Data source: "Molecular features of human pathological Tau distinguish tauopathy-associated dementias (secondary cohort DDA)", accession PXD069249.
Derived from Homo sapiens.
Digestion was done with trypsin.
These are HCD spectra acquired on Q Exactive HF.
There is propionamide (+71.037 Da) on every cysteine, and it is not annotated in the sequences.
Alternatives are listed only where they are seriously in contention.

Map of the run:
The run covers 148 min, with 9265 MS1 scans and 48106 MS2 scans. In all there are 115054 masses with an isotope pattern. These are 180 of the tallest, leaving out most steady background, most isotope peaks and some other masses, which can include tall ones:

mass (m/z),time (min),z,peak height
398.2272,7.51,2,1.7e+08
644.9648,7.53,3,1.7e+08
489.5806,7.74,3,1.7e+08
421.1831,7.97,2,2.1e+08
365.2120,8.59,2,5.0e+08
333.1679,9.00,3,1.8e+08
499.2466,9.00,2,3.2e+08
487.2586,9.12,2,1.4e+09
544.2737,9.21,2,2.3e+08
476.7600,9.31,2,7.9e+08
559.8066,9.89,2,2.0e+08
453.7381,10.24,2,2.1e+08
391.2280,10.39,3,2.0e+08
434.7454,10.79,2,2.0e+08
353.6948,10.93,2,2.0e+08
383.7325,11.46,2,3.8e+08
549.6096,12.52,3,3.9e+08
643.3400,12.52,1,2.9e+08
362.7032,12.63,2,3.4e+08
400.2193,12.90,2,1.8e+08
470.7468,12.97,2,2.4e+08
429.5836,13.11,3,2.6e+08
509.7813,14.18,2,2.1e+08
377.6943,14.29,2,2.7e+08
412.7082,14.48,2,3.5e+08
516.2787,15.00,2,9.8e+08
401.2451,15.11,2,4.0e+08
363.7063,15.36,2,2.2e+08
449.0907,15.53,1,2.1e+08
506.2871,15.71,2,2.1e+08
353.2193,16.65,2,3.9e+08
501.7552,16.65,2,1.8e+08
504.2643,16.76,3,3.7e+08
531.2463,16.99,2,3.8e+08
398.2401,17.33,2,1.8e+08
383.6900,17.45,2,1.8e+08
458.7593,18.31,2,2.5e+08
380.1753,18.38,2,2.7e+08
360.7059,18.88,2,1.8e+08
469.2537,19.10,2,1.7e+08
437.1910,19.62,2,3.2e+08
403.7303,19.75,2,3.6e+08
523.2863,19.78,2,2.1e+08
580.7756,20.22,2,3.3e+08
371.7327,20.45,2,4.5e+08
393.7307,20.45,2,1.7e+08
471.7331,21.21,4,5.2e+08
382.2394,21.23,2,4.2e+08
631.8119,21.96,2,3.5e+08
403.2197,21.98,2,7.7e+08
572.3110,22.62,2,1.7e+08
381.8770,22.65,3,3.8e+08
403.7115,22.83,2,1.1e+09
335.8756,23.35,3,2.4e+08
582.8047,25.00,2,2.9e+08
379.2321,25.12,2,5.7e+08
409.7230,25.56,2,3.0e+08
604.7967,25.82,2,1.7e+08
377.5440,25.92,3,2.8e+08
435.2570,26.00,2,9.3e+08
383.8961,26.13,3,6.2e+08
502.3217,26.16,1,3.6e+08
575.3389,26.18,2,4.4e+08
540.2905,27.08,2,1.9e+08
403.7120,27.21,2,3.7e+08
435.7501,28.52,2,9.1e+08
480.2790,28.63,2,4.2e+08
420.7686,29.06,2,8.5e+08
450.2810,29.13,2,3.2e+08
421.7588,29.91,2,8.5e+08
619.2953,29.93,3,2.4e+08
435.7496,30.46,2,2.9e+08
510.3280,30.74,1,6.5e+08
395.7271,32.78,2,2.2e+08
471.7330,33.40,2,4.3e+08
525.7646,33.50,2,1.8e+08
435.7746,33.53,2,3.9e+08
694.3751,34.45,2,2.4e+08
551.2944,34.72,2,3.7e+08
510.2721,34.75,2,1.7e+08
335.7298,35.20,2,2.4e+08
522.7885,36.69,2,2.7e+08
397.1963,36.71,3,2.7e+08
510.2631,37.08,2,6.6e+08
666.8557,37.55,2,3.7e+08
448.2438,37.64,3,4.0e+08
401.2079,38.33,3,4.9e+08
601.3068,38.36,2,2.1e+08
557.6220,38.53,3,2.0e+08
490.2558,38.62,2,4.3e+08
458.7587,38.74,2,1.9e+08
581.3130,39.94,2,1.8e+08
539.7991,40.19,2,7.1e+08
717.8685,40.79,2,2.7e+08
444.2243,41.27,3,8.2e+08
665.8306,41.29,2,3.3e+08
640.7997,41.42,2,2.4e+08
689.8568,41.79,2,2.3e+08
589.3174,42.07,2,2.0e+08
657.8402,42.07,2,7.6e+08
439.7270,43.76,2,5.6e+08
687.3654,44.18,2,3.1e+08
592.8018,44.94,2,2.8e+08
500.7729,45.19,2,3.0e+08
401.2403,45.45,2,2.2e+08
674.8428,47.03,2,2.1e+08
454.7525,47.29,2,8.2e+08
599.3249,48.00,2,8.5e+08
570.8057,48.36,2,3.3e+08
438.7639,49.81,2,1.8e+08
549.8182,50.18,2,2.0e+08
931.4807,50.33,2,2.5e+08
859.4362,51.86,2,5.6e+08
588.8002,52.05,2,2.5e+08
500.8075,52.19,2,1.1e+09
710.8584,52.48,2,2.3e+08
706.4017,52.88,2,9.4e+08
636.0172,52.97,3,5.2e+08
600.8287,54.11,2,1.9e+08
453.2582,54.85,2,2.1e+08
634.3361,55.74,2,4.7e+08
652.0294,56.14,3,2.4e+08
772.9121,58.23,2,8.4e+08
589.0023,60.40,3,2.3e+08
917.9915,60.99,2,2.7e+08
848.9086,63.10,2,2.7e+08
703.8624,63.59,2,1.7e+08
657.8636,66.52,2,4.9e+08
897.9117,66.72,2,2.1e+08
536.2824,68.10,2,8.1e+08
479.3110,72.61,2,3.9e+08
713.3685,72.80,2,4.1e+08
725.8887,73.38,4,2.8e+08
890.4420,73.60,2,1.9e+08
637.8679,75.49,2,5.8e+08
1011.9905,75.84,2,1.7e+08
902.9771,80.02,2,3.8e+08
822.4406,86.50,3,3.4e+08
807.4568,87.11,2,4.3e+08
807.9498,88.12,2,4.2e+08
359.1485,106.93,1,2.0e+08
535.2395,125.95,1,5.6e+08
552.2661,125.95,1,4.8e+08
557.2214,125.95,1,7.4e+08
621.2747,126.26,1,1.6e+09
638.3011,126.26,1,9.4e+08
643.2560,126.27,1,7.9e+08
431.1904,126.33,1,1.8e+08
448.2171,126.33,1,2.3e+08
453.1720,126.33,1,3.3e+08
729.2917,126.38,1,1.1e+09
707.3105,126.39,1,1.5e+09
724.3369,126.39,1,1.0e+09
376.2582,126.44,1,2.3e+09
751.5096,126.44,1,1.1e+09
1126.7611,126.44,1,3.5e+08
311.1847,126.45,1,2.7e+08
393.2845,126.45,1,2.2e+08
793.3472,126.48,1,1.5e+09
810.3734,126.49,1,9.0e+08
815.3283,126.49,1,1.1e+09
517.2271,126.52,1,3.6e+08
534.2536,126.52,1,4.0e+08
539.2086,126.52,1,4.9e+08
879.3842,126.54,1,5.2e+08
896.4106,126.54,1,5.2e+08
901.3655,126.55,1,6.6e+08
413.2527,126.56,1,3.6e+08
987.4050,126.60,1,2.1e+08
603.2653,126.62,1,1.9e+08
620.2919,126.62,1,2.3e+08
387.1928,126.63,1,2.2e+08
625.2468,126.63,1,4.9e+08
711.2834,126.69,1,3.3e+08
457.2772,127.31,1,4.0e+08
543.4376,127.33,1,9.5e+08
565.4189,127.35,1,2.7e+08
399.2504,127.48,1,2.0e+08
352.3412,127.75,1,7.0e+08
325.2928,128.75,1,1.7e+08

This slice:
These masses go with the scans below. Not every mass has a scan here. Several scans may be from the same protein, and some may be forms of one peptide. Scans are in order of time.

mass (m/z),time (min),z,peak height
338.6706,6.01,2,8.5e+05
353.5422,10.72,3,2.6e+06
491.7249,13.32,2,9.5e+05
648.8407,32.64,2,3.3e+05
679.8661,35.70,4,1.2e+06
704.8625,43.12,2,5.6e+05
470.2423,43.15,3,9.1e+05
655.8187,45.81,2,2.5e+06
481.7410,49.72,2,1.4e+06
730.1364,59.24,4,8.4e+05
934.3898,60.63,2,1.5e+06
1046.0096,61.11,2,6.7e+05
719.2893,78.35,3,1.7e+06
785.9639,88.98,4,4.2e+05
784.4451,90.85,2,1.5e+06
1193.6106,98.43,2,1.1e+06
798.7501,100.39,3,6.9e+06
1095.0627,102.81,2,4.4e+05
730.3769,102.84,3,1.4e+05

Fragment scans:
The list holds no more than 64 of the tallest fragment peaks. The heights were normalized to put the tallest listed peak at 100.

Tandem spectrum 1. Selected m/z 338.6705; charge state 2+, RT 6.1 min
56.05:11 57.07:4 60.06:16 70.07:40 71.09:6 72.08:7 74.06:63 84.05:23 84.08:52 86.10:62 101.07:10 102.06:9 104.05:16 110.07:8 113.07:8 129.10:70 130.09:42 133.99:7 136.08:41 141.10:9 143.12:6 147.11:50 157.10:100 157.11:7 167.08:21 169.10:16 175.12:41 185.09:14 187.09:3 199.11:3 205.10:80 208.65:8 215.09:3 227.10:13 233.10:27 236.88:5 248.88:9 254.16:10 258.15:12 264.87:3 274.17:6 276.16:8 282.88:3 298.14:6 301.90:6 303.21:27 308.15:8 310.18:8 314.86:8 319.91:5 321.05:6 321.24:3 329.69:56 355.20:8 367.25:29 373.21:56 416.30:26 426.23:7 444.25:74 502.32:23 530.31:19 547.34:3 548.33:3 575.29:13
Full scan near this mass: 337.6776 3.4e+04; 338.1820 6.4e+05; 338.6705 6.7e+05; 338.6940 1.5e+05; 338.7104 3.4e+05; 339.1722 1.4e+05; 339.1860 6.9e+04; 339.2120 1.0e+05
Shortlist:
- TMAPVAS - probable, 95%
Peak labels: imm. P 70.07, imm. V 72.08, a1 74.06, imm. M 104.05, a2 205.10, b2-H2O 215.09, b2 233.10, y3-H2O 258.15, y3 276.16, y4-H2O 355.20, y4 373.21, y5-H2O 426.23, y5 444.25, y6 575.29

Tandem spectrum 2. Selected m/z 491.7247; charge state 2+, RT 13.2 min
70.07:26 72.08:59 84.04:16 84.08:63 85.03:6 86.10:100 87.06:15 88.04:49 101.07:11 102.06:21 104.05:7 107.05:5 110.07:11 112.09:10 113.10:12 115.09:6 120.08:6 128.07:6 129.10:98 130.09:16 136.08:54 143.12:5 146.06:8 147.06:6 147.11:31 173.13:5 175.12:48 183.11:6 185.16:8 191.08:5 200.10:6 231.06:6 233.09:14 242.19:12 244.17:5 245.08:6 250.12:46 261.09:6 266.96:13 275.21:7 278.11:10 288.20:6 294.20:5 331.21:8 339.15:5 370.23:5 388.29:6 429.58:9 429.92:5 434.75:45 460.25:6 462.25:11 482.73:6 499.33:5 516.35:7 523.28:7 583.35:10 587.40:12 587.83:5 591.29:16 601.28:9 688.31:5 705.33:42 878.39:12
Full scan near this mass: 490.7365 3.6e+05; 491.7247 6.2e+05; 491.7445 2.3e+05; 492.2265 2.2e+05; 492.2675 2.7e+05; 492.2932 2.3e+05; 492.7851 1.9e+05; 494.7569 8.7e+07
Shortlist:
- NYNECIR - confident, 99%
Peak labels: imm. E-H2O 84.04, imm. L/I 86.10, a1 87.06, imm. E 102.06, imm. R-NH3 112.09, imm. Y 136.08, y1 175.12, a2 250.12, b2-NH3 261.09, b2 278.11, y2 288.20, y3 462.25, y4 591.29, y5-NH3 688.31, y5 705.33

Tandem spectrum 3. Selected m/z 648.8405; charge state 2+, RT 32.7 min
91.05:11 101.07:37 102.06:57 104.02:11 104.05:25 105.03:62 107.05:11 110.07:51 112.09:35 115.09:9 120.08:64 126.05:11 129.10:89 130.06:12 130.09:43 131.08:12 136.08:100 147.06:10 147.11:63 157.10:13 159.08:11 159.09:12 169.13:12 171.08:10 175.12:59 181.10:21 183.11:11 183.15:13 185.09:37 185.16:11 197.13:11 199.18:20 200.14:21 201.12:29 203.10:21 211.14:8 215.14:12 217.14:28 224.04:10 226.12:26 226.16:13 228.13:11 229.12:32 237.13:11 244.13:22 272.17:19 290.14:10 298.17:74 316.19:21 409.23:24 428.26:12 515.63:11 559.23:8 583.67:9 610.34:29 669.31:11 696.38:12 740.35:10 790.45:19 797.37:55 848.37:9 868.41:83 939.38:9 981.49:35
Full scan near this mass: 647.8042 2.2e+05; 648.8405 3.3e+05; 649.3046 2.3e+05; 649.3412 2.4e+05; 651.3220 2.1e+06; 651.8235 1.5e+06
Shortlist:
- TTLIAGAMEHPR - confident, 99%
Peak labels: imm. E 102.06, imm. M 104.05, imm. H 110.07, imm. R-NH3 112.09, y1 175.12, b2-H2O 185.09, b2 203.10, y2 272.17, b3-H2O 298.17, b3 316.19, y3 409.23, y5 669.31, y6 740.35, y7 797.37, y8 868.41, y9 981.49

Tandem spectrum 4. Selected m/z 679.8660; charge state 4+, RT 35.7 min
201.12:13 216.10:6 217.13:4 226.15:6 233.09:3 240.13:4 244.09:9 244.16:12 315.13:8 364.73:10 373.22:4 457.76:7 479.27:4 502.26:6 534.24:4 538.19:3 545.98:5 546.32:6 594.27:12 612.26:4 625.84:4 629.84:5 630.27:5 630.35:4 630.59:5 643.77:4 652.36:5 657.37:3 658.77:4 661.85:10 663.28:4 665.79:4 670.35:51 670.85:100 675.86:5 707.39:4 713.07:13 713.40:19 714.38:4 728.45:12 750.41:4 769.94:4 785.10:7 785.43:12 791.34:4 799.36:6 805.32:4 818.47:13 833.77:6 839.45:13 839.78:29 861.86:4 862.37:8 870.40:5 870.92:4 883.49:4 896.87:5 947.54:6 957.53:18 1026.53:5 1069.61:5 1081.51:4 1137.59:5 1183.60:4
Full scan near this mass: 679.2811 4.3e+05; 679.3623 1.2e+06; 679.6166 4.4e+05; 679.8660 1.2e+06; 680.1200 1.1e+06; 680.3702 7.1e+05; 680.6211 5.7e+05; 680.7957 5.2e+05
Shortlist:
- SLYSEPFKEPPKVEKPSVQSSKPK - probable, 90%
Peak labels: b2 201.12, y2-H2O 226.15, y2 244.16, y9^2 479.27, y15^3 545.98, y5 546.32, y22^4 629.84, y12^2 657.37, y19^3 713.07, y19^3+i 713.40, y14^2 769.94, y21^3 785.10, y21^3+i 785.43, y15^2 818.47, y22^3 839.45, y22^3+i 839.78, y9 957.53, b9 1081.51

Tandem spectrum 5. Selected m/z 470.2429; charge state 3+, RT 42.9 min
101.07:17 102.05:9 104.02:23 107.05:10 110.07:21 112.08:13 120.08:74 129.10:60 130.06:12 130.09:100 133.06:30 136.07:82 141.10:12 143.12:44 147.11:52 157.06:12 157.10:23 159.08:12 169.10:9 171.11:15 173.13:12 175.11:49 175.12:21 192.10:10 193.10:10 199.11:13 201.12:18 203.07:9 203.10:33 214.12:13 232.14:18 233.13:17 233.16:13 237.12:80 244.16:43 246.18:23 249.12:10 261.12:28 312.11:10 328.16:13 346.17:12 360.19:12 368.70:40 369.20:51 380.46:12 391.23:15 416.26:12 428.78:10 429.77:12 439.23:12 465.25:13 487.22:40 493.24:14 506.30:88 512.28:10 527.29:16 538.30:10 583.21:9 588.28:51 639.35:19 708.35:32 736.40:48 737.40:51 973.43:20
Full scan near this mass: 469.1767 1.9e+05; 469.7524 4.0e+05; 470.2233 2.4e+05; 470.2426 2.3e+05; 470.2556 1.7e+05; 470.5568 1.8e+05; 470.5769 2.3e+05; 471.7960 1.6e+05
Shortlist:
- KMDVGGLSDPYVK - probable, 90%
Peak labels: y1-H2O 129.10, y1-NH3 130.09, imm. Y 136.07, y1 147.11, internal-VGG 214.12, y2 246.18, internal-PYV 360.19, y3-H2O 391.23, y4 506.30, b6 588.28, y6 708.35

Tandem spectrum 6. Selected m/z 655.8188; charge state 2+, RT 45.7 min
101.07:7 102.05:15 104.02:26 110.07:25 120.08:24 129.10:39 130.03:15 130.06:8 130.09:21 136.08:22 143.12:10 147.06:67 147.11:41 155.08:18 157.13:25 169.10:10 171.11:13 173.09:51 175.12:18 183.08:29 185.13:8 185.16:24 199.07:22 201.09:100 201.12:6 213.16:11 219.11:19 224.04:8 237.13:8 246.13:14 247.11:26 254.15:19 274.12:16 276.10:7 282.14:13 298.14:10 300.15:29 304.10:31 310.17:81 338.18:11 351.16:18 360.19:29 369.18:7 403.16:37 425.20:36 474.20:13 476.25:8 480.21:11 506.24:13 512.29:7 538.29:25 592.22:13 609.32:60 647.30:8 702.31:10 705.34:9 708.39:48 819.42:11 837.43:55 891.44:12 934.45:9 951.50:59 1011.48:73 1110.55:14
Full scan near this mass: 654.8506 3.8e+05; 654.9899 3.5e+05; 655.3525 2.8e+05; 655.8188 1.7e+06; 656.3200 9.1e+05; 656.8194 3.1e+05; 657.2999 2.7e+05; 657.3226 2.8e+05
Shortlist:
- EAVCEVALDYK - confident, 99%
Peak labels: a1 102.05, y1-H2O 129.10, y1-NH3 130.09, imm. Y 136.08, internal-AV-CO 143.12, y1 147.11, internal-AL-CO 157.13, internal-AV 171.11, a2 173.09, b2-H2O 183.08, internal-AL 185.13, b2 201.09, internal-VC-CO 246.13, internal-VC 274.12, internal-CE-CO 276.10, b3-H2O 282.14, b3 300.15, internal-CE 304.10, y2 310.17, internal-VCE 403.16, y3 425.20, b4 474.20, y8^2 506.24, y4 538.29, y5 609.32, precursor-NH3^2 647.30, b6 702.31, y6 708.39, y7-H2O 819.42, y7 837.43, y8 1011.48, y9 1110.55

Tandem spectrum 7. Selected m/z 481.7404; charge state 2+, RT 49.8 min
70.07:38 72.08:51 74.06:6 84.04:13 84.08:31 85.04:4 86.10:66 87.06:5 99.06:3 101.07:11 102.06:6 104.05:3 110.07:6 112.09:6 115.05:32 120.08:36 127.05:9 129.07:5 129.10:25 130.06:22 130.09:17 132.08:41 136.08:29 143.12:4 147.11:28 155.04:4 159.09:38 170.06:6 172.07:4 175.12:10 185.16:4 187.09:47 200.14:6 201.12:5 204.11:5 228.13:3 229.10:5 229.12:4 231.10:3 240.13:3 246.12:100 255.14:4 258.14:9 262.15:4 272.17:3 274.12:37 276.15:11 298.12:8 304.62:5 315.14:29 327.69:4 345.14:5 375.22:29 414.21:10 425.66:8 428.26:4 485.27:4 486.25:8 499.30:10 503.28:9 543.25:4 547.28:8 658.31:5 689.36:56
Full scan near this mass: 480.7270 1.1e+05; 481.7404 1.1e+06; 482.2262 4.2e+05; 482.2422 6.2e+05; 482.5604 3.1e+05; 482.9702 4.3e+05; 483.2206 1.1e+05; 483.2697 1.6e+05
Shortlist:
- SWWQVEK - confident, 99%
Peak labels: imm. V 72.08, imm. E-H2O 84.04, imm. K-NH3 84.08, imm. Q 101.07, imm. E 102.06, y1-H2O 129.10, y1-NH3 130.09, y1 147.11, imm. W 159.09, a2 246.12, y2-H2O 258.14, b2 274.12, y2 276.15, y3 375.22, internal-WQV 414.21, y4-H2O 485.27, y4-NH3 486.25, y4 503.28, internal-WQVE 543.25, y5 689.36

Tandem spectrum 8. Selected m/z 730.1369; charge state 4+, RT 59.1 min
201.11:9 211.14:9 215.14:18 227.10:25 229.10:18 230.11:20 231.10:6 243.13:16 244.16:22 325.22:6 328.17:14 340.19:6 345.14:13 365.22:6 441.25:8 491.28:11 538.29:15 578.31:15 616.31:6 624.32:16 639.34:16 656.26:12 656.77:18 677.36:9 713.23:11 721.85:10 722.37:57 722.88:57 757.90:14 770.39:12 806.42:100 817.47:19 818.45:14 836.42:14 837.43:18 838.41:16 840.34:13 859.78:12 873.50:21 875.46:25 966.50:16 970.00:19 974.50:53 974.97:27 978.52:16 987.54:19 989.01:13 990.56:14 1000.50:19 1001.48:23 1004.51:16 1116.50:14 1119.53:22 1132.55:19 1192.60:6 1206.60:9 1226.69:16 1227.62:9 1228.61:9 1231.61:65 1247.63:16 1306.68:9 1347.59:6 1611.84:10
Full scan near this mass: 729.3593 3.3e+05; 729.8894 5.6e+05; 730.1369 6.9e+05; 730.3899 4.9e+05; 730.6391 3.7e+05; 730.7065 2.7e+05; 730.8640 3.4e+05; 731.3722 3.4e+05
Shortlist:
- IPEPVKN[+0.9840]QAPMVPAPVKDEGPMVSASVK picked at isotope +1 - likely, 70%
- IPEPVKNQ[+0.9840]APMVPAPVKDEGPMVSASVK picked at isotope +1 - unlikely, 15%
Peak labels (first sequence): b2 211.14, internal-PVK 325.22, internal-PMV 328.17, b3 340.19, internal-VPAP 365.22, y5 491.28, b10^2 538.29, y12^2 624.32, internal-PVKN[+0.9840]QA 639.34, y14^2 722.37, y14^2+i 722.88, y15^2 757.90, y16^2 806.42, y8 818.45, y25^3 859.78, y9 875.46, y19^2 970.00, b9 978.52, y10 1004.51, y11 1119.53, b11 1206.60, y12 1247.63, y16 1611.84

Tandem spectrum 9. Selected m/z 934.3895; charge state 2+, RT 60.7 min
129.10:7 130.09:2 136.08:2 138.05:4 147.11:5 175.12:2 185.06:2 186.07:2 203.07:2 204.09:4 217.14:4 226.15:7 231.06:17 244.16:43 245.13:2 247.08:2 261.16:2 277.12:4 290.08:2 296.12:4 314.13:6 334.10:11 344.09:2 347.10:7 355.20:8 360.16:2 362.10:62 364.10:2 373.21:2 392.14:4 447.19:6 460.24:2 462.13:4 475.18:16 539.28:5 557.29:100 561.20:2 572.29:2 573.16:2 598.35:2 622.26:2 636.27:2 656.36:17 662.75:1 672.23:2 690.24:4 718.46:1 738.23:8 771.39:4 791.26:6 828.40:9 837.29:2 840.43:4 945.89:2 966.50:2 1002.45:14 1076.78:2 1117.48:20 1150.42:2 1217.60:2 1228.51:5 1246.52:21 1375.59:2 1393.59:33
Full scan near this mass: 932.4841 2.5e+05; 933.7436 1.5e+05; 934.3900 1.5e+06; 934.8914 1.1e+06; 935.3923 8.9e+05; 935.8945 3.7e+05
Shortlist:
- DDMIFEDCGDVPSEPK - confident, 99%
Peak labels: y1-H2O 129.10, y1-NH3 130.09, y1 147.11, a2 203.07, internal-MI-CO 217.14, y2-H2O 226.15, b2 231.06, y2 244.16, internal-MI 245.13, internal-DM 247.08, internal-IF 261.16, internal-FE 277.12, internal-DC 290.08, internal-PSE-H2O 296.12, internal-PSE 314.13, a3 334.10, b3-H2O 344.09, internal-DCG 347.10, y3-H2O 355.20, internal-DMI 360.16, b3 362.10, y3 373.21, internal-FED 392.14, a4 447.19, y4 460.24, internal-DCGD 462.13, b4 475.18, y5-H2O 539.28, y5 557.29, b5 622.26, y6 656.36, y7 771.39, y8 828.40, y9 1002.45, y10 1117.48, y11-H2O 1228.51, y11 1246.52, y12-H2O 1375.59, y12 1393.59

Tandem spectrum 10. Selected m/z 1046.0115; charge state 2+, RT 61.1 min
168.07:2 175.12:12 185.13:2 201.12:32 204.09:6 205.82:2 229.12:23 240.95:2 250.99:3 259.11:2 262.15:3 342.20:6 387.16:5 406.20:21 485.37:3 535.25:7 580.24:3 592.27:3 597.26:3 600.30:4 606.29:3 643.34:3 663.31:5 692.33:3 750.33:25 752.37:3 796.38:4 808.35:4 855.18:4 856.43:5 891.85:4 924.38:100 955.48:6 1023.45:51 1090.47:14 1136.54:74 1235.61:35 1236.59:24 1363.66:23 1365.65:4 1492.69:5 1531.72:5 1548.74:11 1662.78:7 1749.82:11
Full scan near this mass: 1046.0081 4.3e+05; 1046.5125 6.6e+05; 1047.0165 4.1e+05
Shortlist:
- DILSNGQQVLVCSQEGSSR - confident, 99%
Peak labels: y1 175.12, a2 201.12, b2 229.12, y2 262.15, b3 342.20, internal-SNGQ 387.16, y4 406.20, y5 535.25, b6 600.30, y6 663.31, y7 750.33, y8 924.38, b9 955.48, y9 1023.45, y10 1136.54, y11 1235.61, y12 1363.66, y14-NH3 1531.72, y14 1548.74, y15 1662.78, y16 1749.82

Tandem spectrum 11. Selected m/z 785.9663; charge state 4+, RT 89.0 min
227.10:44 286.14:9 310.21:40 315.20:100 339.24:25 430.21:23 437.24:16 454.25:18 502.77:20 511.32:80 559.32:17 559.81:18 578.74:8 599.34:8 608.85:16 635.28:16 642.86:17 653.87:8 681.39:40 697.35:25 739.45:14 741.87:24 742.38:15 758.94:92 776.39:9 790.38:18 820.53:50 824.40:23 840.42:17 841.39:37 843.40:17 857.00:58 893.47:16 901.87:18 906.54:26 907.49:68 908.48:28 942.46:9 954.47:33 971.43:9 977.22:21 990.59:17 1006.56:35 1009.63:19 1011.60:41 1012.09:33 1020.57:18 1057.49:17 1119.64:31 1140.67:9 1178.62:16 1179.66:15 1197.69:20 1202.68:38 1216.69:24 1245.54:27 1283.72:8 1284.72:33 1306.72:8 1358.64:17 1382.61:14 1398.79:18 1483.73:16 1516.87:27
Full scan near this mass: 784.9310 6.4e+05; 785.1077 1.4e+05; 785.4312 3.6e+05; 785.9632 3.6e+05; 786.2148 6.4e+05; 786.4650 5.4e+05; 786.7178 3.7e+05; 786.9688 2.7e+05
Shortlist:
- IVPEPLKN[+0.9840]QVPIVPVPLKDQDPLVPVPAK - likely, 75%
- IVPEPLKNQ[+0.9840]VPIVPVPLKDQDPLVPVPAK - unlikely, 15%
Peak labels (first sequence): b3 310.21, y3 315.20, internal-PLK 339.24, internal-PEPL 437.24, y5 511.32, b11^2 608.85, y12^2 653.87, internal-PLKN[+0.9840]QV 681.39, internal-PLKDQD 697.35, y14^2 758.94, y8 820.53, y16^2 857.00, y17^2 906.54, y19^2 1011.60, b9 1020.57, b10 1119.64, y11 1178.62, b11 1216.69, y12 1306.72, y14 1516.87

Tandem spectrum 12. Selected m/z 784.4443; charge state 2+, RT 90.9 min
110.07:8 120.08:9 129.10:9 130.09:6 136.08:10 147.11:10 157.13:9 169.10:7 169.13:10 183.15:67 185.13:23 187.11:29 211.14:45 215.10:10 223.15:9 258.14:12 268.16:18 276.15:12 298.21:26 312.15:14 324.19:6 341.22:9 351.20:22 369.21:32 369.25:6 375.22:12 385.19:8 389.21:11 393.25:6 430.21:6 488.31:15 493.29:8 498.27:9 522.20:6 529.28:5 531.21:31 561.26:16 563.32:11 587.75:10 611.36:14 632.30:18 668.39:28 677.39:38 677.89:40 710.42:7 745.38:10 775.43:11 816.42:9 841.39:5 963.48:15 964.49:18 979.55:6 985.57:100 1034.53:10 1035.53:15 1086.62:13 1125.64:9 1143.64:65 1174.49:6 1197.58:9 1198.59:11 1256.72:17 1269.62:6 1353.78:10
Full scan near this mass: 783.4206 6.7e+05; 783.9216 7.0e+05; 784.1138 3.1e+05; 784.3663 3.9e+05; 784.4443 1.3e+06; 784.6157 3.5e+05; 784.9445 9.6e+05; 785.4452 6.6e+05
Shortlist:
- DVPLGTPLCIIVEK - confident, 99%
Peak labels: y1-H2O 129.10, y1-NH3 130.09, y1 147.11, internal-PL-CO 183.15, a2 187.11, internal-PL 211.14, b2 215.10, y2-H2O 258.14, internal-PLG 268.16, y2 276.15, b3 312.15, internal-PLGT 369.21, y3 375.22, internal-PLC 385.19, y4 488.31, y8^2 493.29, internal-PLCI 498.27, y10-H2O^2 563.32, internal-PLCII 611.36, y12-H2O^2 668.39, y12^2 677.39, y12^2+i 677.89, internal-PLCIIV 710.42, y6 775.43, y8 985.57, y9 1086.62, y10-H2O 1125.64, y10 1143.64, y11 1256.72, y12 1353.78

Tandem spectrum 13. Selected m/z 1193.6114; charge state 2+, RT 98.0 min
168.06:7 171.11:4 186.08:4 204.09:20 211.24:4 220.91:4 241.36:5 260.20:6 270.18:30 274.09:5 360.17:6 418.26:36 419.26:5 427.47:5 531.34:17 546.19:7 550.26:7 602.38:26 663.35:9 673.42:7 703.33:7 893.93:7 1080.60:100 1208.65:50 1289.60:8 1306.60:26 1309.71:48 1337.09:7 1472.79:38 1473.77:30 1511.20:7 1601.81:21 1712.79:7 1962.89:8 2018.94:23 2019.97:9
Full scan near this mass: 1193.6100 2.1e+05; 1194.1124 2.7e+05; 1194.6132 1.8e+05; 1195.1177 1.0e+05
Shortlist:
- IGVVGGCQEYTGAPYFAAISALK - confident, 99%
Peak labels: b2 171.11, y2 260.20, b3 270.18, y4 418.26, y5 531.34, internal-PYFAA 550.26, y6 602.38, internal-PYFAAI 663.35, y7 673.42, y10 1080.60, y12 1208.65, b13 1306.60, y13 1309.71, y15 1601.81

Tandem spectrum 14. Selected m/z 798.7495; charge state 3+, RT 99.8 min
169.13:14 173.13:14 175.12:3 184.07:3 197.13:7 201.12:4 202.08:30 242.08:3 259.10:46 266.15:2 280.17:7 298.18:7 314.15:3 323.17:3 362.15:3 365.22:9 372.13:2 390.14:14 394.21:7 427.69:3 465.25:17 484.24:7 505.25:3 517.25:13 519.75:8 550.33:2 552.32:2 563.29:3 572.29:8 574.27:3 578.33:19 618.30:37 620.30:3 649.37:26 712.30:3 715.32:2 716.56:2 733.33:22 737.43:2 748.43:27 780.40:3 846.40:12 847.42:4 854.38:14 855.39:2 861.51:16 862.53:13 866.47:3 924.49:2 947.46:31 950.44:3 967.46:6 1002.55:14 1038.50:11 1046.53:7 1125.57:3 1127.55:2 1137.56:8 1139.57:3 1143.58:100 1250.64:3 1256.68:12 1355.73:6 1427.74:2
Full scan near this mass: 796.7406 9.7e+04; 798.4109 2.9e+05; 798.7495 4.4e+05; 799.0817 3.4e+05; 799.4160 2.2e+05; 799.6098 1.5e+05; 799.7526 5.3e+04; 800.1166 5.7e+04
Shortlist: no confident match
Some peaks fit a peptide that may have been co-isolated: NSGMPPGAAAIAVLPVTLDTPMNR (3+, m/z 798.42): y1 175.12, b2 202.08, b3 259.10, b4 390.14, y4 517.25, y5 618.30, b8 712.30, y6 733.33, b10 854.38, y8 947.46, b12 1038.50, y9 1046.53, y10 1143.58, y12 1355.73

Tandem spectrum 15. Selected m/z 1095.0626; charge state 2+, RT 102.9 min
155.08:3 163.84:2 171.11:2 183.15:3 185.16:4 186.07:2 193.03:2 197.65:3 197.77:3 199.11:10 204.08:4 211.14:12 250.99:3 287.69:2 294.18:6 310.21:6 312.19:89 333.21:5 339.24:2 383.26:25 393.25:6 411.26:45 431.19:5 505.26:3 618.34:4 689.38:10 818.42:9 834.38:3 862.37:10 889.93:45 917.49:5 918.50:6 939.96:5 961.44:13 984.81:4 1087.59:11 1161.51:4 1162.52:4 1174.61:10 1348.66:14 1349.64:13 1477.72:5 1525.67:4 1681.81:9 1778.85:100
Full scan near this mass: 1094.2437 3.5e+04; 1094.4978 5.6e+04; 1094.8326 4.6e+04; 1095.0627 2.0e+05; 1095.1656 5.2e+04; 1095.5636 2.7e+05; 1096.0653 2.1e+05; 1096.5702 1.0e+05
Shortlist:
- TPLVPGFECSGIVEALGDSVK - confident, 99%
Peak labels: internal-PG 155.08, a2 171.11, internal-PL-CO 183.15, b2 199.11, internal-PL 211.14, b3-H2O 294.18, internal-PLV 310.21, b3 312.19, y3 333.21, a4 383.26, b4-H2O 393.25, b4 411.26, internal-PGFE 431.19, y5 505.26, y6 618.34, y7 689.38, y8 818.42, y17^2 889.93, y9 917.49, y11 1087.59, y13 1348.66, y14 1477.72, y16 1681.81, y17 1778.85

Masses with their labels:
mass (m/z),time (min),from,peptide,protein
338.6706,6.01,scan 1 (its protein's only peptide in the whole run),TMAPVAS,RFC2 (rests on one peptide)
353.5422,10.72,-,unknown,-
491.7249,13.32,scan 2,NYNECIR,UBE2Z
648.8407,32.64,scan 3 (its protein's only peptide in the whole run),TTLIAGAMEHPR,LRP1B (rests on one peptide)
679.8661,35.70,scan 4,SLYSEPFKEPPKVEKPSVQSSKPK,MAP6
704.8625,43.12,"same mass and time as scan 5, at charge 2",KMDVGGLSDPYVK,SYT1 (or a close relative)
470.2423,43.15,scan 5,KMDVGGLSDPYVK,SYT1 (or a close relative)
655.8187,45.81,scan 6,EAVCEVALDYK,SPTBN1
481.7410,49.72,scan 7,SWWQVEK,VAT1L
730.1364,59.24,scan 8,IPEPVKN[+0.9840]QAPMVPAPVKDEGPMVSASVK picked at isotope +1 (uncertain),MAP6
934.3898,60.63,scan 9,DDMIFEDCGDVPSEPK,ATP1B1
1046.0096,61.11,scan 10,DILSNGQQVLVCSQEGSSR,NAXD
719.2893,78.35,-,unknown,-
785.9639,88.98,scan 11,IVPEPLKN[+0.9840]QVPIVPVPLKDQDPLVPVPAK (site uncertain),MAP6
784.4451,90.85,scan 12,DVPLGTPLCIIVEK,DLAT
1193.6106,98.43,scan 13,IGVVGGCQEYTGAPYFAAISALK,NAXD
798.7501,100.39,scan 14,unknown,-
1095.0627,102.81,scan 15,TPLVPGFECSGIVEALGDSVK,VAT1L
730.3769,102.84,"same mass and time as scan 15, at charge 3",TPLVPGFECSGIVEALGDSVK,VAT1L

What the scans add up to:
- Scans 4, 8 and 11: 3 peptides of Microtubule-associated protein 6 (MAP6, Q96JE9). These scans cover residues 362-385, 566-593 and 741-769 of its 813 residues.
- Scans 7 and 15: 2 peptides of Synaptic vesicle membrane protein VAT-1 homolog-like (VAT1L, Q9HCJ6). These scans cover residues 98-118 and 294-300 of its 419 residues.
- Scans 10 and 13: 2 peptides of ATP-dependent (S)-NAD(P)H-hydrate dehydratase (NAXD, Q8IW45). These scans cover residues 76-98 and 250-268 of its 347 residues.